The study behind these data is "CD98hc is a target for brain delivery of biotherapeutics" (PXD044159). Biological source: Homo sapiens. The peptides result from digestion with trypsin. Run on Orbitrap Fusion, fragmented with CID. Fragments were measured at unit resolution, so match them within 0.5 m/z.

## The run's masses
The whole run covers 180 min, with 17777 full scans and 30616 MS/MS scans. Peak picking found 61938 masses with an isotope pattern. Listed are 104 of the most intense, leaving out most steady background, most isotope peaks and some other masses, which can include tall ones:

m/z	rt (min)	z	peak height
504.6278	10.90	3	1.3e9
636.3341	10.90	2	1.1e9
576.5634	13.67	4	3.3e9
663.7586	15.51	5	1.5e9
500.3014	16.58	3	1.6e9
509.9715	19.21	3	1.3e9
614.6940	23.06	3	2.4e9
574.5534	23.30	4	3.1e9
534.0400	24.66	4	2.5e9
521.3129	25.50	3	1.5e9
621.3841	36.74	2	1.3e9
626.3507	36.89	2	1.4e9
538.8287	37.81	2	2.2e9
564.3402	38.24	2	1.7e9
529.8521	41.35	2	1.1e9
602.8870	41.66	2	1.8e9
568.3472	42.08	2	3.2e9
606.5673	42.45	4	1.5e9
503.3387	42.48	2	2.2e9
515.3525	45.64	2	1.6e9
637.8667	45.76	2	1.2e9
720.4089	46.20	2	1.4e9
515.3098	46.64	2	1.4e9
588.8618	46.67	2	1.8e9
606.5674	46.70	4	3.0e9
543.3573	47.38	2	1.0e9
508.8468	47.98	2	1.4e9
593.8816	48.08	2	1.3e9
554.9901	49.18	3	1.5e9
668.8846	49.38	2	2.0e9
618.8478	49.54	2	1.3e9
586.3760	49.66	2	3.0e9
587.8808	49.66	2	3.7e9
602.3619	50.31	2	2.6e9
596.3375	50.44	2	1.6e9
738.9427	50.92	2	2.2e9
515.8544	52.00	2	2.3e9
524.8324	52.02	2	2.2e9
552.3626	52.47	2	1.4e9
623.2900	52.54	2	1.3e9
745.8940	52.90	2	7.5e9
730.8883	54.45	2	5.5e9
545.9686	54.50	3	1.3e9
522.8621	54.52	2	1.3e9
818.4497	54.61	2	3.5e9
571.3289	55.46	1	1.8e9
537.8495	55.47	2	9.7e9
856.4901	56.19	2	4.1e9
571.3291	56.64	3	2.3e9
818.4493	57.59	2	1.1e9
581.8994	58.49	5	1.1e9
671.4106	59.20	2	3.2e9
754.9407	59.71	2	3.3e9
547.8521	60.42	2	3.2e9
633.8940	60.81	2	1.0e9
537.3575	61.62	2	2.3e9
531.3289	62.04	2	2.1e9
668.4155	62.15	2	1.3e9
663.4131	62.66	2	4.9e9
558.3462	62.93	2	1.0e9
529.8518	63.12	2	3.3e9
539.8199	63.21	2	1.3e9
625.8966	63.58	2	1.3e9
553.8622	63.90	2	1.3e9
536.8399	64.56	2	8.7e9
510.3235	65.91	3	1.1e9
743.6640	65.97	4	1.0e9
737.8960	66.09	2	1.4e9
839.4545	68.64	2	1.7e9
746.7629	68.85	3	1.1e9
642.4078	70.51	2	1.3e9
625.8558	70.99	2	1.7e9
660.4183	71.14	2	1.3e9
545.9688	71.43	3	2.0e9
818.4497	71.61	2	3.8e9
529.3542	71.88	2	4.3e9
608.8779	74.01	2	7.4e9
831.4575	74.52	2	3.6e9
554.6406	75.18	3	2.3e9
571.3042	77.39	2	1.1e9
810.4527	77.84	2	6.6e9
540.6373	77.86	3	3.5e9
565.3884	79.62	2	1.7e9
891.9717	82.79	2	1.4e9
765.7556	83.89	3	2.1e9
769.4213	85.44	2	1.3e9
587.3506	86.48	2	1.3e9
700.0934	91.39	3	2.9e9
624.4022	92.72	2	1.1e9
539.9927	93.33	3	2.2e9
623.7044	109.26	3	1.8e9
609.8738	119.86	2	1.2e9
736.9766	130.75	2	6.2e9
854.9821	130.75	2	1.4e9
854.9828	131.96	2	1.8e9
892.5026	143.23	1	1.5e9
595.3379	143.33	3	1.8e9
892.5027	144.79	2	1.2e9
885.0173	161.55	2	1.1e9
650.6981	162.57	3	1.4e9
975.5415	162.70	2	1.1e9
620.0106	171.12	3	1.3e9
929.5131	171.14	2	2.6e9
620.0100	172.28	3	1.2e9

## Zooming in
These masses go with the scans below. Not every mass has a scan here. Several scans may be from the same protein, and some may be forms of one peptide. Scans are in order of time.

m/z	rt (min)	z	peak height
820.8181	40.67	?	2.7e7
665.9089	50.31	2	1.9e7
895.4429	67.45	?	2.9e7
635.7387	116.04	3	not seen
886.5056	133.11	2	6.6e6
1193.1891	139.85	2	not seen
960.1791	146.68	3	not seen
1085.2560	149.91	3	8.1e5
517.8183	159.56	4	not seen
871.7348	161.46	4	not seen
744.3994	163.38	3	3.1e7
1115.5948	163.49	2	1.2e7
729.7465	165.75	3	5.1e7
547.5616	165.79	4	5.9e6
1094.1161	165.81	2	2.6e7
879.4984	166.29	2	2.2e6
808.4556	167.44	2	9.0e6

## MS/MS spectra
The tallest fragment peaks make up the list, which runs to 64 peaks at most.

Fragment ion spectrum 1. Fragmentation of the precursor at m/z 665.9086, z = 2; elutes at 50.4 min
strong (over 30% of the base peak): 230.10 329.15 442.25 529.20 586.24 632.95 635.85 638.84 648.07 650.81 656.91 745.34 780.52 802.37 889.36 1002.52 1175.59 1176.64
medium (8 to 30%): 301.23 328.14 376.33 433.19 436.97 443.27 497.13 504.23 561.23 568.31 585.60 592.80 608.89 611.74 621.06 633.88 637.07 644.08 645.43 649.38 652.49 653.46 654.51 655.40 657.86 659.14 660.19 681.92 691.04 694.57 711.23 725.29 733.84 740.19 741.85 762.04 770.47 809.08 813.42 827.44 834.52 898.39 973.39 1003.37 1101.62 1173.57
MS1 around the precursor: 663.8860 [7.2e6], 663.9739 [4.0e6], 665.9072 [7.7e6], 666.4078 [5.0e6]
Labelled peaks:
m/z 301.23: a1
m/z 329.15: b1
m/z 433.19: y2
m/z 442.25: b2
m/z 443.27: b2 13C
m/z 504.23: y3
m/z 529.20: b3
m/z 561.23: y4
m/z 568.31: b4-H2O
m/z 586.24: b4
m/z 656.91: parent-H2O^2
m/z 745.34: y6
m/z 770.47: b6
m/z 802.37: y7
m/z 827.44: b7
m/z 889.36: y8
m/z 898.39: b8
m/z 1002.52: y9
m/z 1003.37: y9 13C
Best hit: [TMT6plex]-VLSGPSGAGK[TMT6plex] - 0.99

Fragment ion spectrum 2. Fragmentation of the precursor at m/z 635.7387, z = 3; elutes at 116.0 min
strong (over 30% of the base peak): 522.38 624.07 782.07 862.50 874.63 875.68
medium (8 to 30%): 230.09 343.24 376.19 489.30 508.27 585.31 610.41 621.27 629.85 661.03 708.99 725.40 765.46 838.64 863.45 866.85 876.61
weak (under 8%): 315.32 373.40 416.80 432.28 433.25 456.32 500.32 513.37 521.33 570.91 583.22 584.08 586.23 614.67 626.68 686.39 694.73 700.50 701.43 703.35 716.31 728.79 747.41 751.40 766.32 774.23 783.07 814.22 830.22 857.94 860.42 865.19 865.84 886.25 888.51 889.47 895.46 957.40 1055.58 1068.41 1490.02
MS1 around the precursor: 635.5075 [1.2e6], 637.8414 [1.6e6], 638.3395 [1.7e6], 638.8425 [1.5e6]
Labelled peaks:
m/z 315.32: a1
m/z 343.24: b1
m/z 376.19: y1
m/z 456.32: b2
m/z 489.30: y2
m/z 513.37: b5-H2O^2
m/z 522.38: b5^2
m/z 570.91: b6^2
m/z 585.31: b3
m/z 586.23: b3 13C
m/z 610.41: y6^2
m/z 629.85: parent-H2O^3
m/z 661.03: y7^2
m/z 686.39: b4
m/z 708.99: b8^2
m/z 725.40: y8^2
m/z 747.41: y4-H2O
m/z 765.46: y4
m/z 766.32: y4 13C
m/z 782.07: y9^2
m/z 862.50: y5
m/z 863.45: y5 13C
Best hit: [TMT6plex]-LLETK[TMT6plex]PEFLK[TMT6plex] - 0.99

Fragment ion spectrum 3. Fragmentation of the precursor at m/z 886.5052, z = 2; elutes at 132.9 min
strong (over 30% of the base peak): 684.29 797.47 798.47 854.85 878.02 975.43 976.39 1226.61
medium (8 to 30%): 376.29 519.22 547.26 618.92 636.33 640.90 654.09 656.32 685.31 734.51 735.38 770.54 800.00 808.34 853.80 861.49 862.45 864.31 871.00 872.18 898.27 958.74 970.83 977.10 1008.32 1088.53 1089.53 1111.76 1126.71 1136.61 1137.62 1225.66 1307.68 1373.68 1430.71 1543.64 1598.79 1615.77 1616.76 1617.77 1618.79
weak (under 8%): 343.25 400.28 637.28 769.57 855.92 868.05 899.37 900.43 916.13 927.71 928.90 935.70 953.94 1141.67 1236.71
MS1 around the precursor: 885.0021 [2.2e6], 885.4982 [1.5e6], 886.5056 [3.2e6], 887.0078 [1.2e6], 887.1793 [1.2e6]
Labelled peaks:
m/z 343.25: b1
m/z 400.28: b2
m/z 519.22: y4-H2O or a3
m/z 547.26: b3
m/z 636.33: y5
m/z 637.28: y5 13C
m/z 656.32: a4
m/z 684.29: b4
m/z 769.57: a5
m/z 797.47: b5
m/z 975.43: y8
m/z 1088.53: y9
m/z 1136.61: b8
m/z 1225.66: y10
Best hit: [TMT6plex]-LGFHLPLEVAYQR - 0.99

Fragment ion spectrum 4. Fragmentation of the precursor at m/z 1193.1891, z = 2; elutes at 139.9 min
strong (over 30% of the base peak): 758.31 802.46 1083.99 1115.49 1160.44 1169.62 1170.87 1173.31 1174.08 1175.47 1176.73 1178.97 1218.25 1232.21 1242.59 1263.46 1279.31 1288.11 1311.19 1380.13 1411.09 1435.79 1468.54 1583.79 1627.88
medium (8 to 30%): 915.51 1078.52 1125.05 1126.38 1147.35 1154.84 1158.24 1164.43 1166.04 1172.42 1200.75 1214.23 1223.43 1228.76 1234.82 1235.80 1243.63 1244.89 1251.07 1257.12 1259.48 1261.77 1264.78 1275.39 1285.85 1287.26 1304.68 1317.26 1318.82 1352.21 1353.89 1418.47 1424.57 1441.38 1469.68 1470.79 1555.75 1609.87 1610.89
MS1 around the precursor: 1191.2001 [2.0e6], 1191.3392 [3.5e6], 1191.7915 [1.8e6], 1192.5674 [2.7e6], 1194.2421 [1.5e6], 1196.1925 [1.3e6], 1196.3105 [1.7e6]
Labelled peaks:
m/z 758.31: b4
m/z 802.46: y5
m/z 915.51: y6
m/z 1115.49: y8
m/z 1228.76: y9
m/z 1285.85: y10
m/z 1470.79: b11
m/z 1583.79: b12
m/z 1609.87: y13-H2O
m/z 1610.89: y13-NH3
m/z 1627.88: y13
Best hit: [TMT6plex]-C[Carbamidomethyl]RPDQLTGLSLLPLSEK[TMT6plex] - 0.90

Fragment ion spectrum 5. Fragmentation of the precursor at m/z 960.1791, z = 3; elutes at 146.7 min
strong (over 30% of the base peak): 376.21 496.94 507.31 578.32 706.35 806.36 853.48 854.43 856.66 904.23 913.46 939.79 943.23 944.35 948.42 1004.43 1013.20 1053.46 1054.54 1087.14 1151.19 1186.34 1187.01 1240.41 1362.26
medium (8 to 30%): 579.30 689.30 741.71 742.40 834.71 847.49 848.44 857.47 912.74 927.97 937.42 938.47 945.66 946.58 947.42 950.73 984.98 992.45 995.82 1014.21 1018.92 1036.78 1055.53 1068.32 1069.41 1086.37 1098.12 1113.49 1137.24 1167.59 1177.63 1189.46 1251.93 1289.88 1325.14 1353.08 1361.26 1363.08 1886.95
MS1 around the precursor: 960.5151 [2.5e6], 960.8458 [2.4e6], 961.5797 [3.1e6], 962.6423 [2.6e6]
Labelled peaks:
m/z 376.21: y1
m/z 496.94: b7^2
m/z 507.31: y2
m/z 578.32: y3
m/z 579.30: y3 13C
m/z 689.30: y4-NH3
m/z 706.35: y4
m/z 741.71: b11^2
m/z 806.36: b12^2
m/z 853.48: y5
m/z 854.43: y5 13C
m/z 856.66: b13^2
m/z 913.46: b14^2
m/z 944.35: y14^2
m/z 992.45: b7
m/z 1004.43: b16-H2O^2
m/z 1013.20: b16^2
m/z 1053.46: y7
m/z 1087.14: b17^2
m/z 1151.19: b18^2
m/z 1177.63: b19-H2O^2
m/z 1186.34: b19^2
m/z 1189.46: y18^2
m/z 1240.41: y19^2
m/z 1251.93: b20^2
m/z 1289.88: y20^2
m/z 1886.95: y14
Best hit: [TMT6plex]-AVTGYRDPYTEQ[Deamidated]TISLFQAMK[TMT6plex] - 0.65; else [TMT6plex]-AVTGYRDPYTEQTISLFQAMK[TMT6plex] via the M+1 peak - 0.10; else something else - 0.25

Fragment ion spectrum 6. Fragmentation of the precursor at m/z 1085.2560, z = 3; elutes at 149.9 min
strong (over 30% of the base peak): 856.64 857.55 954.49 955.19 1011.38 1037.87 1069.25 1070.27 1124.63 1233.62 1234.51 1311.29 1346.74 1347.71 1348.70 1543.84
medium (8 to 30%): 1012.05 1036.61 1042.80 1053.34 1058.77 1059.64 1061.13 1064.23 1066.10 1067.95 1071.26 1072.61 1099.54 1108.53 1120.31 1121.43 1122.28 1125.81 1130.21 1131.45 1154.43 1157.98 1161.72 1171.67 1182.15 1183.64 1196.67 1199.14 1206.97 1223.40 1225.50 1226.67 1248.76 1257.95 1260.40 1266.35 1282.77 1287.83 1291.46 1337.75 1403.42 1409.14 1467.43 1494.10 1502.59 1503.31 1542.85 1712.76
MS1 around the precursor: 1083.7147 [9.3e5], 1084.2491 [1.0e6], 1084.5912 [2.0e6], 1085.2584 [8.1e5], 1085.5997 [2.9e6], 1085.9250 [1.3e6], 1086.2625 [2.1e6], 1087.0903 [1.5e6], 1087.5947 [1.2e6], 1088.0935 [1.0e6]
Labelled peaks:
m/z 856.64: y15^2
m/z 954.49: y17^2
m/z 1011.38: y18^2
m/z 1067.95: y19^2
m/z 1070.27: y9
m/z 1071.26: y9 13C
m/z 1124.63: y20^2
m/z 1182.15: y21^2
m/z 1183.64: y10
m/z 1206.97: b24^2
m/z 1225.50: y22^2
m/z 1233.62: b12
m/z 1282.77: y11
m/z 1346.74: b13
m/z 1347.71: b13 13C
m/z 1502.59: y28^2
m/z 1542.85: b15
m/z 1543.84: y13
Best hit: HIAQLAGNSDLILPVPAFNVINGGSHAGNK[TMT6plex] - 0.90

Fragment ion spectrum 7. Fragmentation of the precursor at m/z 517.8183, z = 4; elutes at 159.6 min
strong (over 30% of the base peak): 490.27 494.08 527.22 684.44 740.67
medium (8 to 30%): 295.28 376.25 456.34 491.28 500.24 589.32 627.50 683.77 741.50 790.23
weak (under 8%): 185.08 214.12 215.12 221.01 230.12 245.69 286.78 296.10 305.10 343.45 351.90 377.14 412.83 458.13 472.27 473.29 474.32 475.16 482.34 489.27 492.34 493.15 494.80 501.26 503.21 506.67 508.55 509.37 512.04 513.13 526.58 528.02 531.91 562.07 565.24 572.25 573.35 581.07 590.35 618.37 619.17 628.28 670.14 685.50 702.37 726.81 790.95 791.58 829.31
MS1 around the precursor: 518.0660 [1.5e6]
Labelled peaks:
m/z 230.12: b2
m/z 245.69: y2^2
m/z 295.28: y3^2
m/z 376.25: y1
m/z 377.14: y1 13C
m/z 456.34: b12^3
m/z 473.29: y2-NH3
m/z 490.27: y2
m/z 491.28: y2 13C
m/z 494.08: b13^3
m/z 527.22: b14^3
m/z 589.32: y3
m/z 590.35: y3 13C
m/z 627.50: b11^2
m/z 683.77: b12^2
m/z 740.67: b13^2
m/z 790.23: b14^2
Best hit: DNHLVHLPLTLILVNK[TMT6plex] - 0.99

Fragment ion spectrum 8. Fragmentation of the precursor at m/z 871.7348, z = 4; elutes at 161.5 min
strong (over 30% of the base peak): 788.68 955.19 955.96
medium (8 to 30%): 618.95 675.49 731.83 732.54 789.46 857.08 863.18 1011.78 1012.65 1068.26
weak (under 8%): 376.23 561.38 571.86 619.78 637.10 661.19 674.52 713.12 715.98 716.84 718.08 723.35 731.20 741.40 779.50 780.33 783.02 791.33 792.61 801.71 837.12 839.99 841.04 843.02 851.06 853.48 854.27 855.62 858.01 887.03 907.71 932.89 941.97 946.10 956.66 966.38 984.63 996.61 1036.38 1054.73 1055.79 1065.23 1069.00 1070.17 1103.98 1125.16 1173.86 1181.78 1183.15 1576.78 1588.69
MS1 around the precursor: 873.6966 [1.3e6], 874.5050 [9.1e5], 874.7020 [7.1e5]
Compared with scan 6, the neutral mass is about 230.16 Da heavier. Shared peaks include that scan's y15^2, y18^2 and y19^2.
Labelled peaks:
m/z 561.38: b9^2
m/z 571.86: y15^3
m/z 618.95: b10^2
m/z 637.10: y17^3
m/z 675.49: b11^2
m/z 731.83: b12^2
m/z 788.68: b13^2 or y21^3
m/z 857.08: y15^2
m/z 955.19: y17^2
m/z 956.66: y8
m/z 1011.78: y18^2
m/z 1068.26: y19^2
Best hit: [TMT6plex]-HIAQLAGNSDLILPVPAFNVIN[Deamidated]GGSHAGNK[TMT6plex] - 0.60; else [TMT6plex]-HIAQLAGNSDLILPVPAFN[Deamidated]VINGGSHAGNK[TMT6plex] - 0.20; else something else - 0.20
Too few site-determining ions to place the modification firmly.

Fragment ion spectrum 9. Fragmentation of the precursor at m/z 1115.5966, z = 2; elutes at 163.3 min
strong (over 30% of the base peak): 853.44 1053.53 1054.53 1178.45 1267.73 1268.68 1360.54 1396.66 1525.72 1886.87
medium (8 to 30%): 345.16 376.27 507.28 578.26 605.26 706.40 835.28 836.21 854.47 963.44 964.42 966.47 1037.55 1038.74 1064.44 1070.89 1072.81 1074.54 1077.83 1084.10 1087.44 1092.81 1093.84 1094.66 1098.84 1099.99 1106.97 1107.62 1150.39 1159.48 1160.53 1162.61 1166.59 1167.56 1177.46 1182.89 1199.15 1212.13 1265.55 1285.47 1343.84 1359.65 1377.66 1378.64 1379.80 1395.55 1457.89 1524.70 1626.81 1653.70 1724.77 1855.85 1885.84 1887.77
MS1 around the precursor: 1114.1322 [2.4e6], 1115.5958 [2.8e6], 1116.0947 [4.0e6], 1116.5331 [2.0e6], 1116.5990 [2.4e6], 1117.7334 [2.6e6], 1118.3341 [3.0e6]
Labelled peaks:
m/z 345.16: b1
m/z 376.27: y1
m/z 507.28: y2
m/z 578.26: y3
m/z 605.26: b3
m/z 706.40: y4 or b4
m/z 835.28: b5
m/z 836.21: b5 13C
m/z 853.44: y5
m/z 854.47: y5 13C
m/z 963.44: b6
m/z 964.42: b6 13C
m/z 966.47: y6
m/z 1053.53: y7
m/z 1054.53: y7 13C
m/z 1064.44: b7
m/z 1159.48: b8-H2O
m/z 1160.53: b8-NH3
m/z 1166.59: y8
m/z 1167.56: y8 13C
m/z 1177.46: b8
m/z 1267.73: y9
m/z 1359.65: b10-H2O
m/z 1360.54: b10-NH3
m/z 1377.66: b10
m/z 1378.64: y10-NH3
m/z 1379.80: y10-NH3 13C
m/z 1395.55: y10
m/z 1524.70: y11 or b11
m/z 1885.84: y14
Best hit: [TMT6plex]-DPYTEQTISLFQAMK[TMT6plex] - 0.99

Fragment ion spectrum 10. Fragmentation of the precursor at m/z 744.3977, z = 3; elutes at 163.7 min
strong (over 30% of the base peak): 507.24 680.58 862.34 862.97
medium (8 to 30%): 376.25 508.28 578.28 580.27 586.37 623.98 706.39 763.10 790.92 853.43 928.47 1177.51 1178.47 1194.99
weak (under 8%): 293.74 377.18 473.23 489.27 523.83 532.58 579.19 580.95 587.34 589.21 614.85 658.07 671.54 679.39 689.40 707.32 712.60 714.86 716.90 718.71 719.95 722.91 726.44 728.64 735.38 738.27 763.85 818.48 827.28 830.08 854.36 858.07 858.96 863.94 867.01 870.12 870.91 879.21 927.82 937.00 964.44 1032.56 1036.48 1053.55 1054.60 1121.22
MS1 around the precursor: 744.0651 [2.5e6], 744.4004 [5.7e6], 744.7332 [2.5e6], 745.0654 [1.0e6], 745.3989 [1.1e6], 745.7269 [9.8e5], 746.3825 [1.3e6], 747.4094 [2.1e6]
Labelled peaks:
m/z 376.25: y1
m/z 377.18: y1 13C
m/z 489.27: y2-H2O
m/z 507.24: y2
m/z 508.28: y2 13C
m/z 578.28: y3
m/z 579.19: y3 13C
m/z 580.27: b8-H2O^2
m/z 589.21: b8^2
m/z 623.98: b9-H2O^2
m/z 680.58: b10-H2O^2
m/z 706.39: y4
m/z 707.32: y4 13C
m/z 763.10: y11^2 or b11^2
m/z 853.43: y5
m/z 854.36: y5 13C
m/z 862.34: b13^2
m/z 1053.55: y7
m/z 1054.60: y7 13C
m/z 1177.51: b8
m/z 1178.47: b8 13C
Best hit: [TMT6plex]-DPYTEQTISLFQAMK[TMT6plex] via the M+1 peak - 0.65; else [TMT6plex]-DPYTEQTISLFQ[Deamidated]AMK[TMT6plex] - 0.20; else something else - 0.15
A deamidated peptide is hard to tell from a heavier isotope of the unmodified one.

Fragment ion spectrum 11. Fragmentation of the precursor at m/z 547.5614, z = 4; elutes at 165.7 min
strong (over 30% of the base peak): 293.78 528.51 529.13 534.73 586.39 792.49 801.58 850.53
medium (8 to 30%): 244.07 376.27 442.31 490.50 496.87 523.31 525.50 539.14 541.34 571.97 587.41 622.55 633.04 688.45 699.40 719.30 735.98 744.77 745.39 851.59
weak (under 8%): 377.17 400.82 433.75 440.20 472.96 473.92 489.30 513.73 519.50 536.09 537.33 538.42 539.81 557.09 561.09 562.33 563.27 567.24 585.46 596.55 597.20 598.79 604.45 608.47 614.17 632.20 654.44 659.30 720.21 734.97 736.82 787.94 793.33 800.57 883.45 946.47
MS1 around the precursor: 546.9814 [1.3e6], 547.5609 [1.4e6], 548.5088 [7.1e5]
Labelled peaks:
m/z 293.78: y3^2
m/z 376.27: y1
m/z 377.17: y1 13C
m/z 489.30: y2
m/z 523.31: b7^2
m/z 571.97: y8^2
m/z 586.39: y3
m/z 587.41: y3 13C
m/z 604.45: b3
m/z 608.47: b9^2
m/z 622.55: y9^2
m/z 688.45: b10^2
m/z 699.40: y4
m/z 719.30: b4
m/z 720.21: b4 13C
m/z 734.97: y11^2
m/z 735.98: b11-H2O^2
m/z 744.77: b11^2
m/z 792.49: y12^2
m/z 801.58: b12^2
Best hit: [TMT6plex]-C[Carbamidomethyl]ITDPQTGLC[Carbamidomethyl]LLPLK[TMT6plex] - 0.99

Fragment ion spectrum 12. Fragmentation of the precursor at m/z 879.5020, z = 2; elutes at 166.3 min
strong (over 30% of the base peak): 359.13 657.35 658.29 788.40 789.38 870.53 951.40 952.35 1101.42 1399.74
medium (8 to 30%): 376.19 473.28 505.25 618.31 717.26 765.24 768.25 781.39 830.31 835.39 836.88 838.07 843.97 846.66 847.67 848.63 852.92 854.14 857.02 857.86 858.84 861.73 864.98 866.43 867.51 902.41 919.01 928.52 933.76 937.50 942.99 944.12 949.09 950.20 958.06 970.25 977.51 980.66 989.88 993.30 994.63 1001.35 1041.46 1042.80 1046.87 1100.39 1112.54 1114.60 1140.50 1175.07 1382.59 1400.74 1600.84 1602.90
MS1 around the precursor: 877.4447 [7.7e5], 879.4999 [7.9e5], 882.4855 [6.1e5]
Labelled peaks:
m/z 359.13: b1
m/z 376.19: y1
m/z 505.25: y2
m/z 618.31: y3
m/z 717.26: b4
m/z 781.39: y4
m/z 830.31: b5
m/z 870.53: parent-H2O^2
m/z 928.52: y5
m/z 977.51: b6
m/z 1041.46: y6
m/z 1112.54: a7
m/z 1140.50: b7
m/z 1382.59: b9
m/z 1399.74: y9
m/z 1400.74: y9 13C
Best hit: [TMT6plex]-EPFNLFYIEK[TMT6plex] - 0.99

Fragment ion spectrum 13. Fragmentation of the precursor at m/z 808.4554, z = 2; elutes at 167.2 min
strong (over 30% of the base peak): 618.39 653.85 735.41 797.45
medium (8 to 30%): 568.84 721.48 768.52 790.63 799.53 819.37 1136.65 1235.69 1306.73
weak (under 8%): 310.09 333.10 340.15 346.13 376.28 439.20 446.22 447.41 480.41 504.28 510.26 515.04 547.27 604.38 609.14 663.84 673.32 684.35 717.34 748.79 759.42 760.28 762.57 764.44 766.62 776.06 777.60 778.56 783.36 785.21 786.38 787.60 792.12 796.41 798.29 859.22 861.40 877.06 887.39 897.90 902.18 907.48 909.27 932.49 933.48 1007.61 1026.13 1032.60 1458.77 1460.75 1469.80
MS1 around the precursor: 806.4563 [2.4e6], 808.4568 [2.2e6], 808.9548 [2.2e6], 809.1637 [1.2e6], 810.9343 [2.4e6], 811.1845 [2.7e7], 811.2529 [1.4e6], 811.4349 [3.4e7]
Compared with scan 3, this peptide measures about 156.10 Da lighter. Shared peaks include scan 3's b3, b4, b5 and b8. Shifted by that mass: that scan's y8 to 819.37 (y7 here), y9 to 932.49 (y8 here).
Labelled peaks:
m/z 310.09: y2
m/z 547.27: b3
m/z 568.84: b8^2
m/z 618.39: b9^2
m/z 653.85: b10^2
m/z 684.35: b4
m/z 735.41: b11^2
m/z 797.45: b5
m/z 798.29: b5 13C
m/z 799.53: parent-H2O^2
m/z 819.37: y7
m/z 932.49: y8
m/z 1007.61: b7
m/z 1136.65: b8
m/z 1235.69: b9
m/z 1306.73: b10
m/z 1469.80: b11
Best hit: [TMT6plex]-LGFHLPLEVAYQ - 0.99

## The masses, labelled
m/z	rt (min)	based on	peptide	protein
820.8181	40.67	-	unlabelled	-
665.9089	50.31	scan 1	[TMT6plex]-VLSGPSGAGK[TMT6plex]	GUK1
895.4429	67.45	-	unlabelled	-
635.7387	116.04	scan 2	[TMT6plex]-LLETK[TMT6plex]PEFLK[TMT6plex]	ARHGAP35
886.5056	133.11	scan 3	[TMT6plex]-LGFHLPLEVAYQR	PLEC
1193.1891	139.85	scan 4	[TMT6plex]-C[Carbamidomethyl]RPDQLTGLSLLPLSEK[TMT6plex]	PLEC
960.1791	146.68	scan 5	[TMT6plex]-AVTGYRDPYTEQ[Deamidated]TISLFQAMK[TMT6plex] (uncertain)	PLEC, if the peptide is right
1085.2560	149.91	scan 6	HIAQLAGNSDLILPVPAFNVINGGSHAGNK[TMT6plex]	ENO2
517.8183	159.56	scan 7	DNHLVHLPLTLILVNK[TMT6plex]	ARHGAP35
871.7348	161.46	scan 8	[TMT6plex]-HIAQLAGNSDLILPVPAFNVIN[Deamidated]GGSHAGNK[TMT6plex] (uncertain)	ENO2, if the peptide is right
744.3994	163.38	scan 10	[TMT6plex]-DPYTEQTISLFQAMK[TMT6plex] via the M+1 peak (uncertain)	PLEC
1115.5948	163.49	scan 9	[TMT6plex]-DPYTEQTISLFQAMK[TMT6plex]	PLEC
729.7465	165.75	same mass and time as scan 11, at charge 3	[TMT6plex]-C[Carbamidomethyl]ITDPQTGLC[Carbamidomethyl]LLPLK[TMT6plex]	PLEC
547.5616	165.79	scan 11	[TMT6plex]-C[Carbamidomethyl]ITDPQTGLC[Carbamidomethyl]LLPLK[TMT6plex]	PLEC
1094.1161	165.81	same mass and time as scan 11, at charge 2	[TMT6plex]-C[Carbamidomethyl]ITDPQTGLC[Carbamidomethyl]LLPLK[TMT6plex]	PLEC
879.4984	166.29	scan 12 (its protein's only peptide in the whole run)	[TMT6plex]-EPFNLFYIEK[TMT6plex]	DSC1, a contaminant (rests on one peptide)
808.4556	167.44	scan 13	[TMT6plex]-LGFHLPLEVAYQ	PLEC

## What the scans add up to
- Scans 2 and 7: 2 peptides of Rho GTPase-activating protein 35 (ARHGAP35, Q9NRY4). These scans cover residues 369-378 and 690-705 of its 1499 residues.
- Scans 3, 4, 9, 10, 11 and 13: 5 peptides of Plectin (PLEC, Q15149). These scans cover residues 3336-3352, 3910-3924, 3951-3963 and 4245-4259 of its 4684 residues. Scan 5 may belong here too.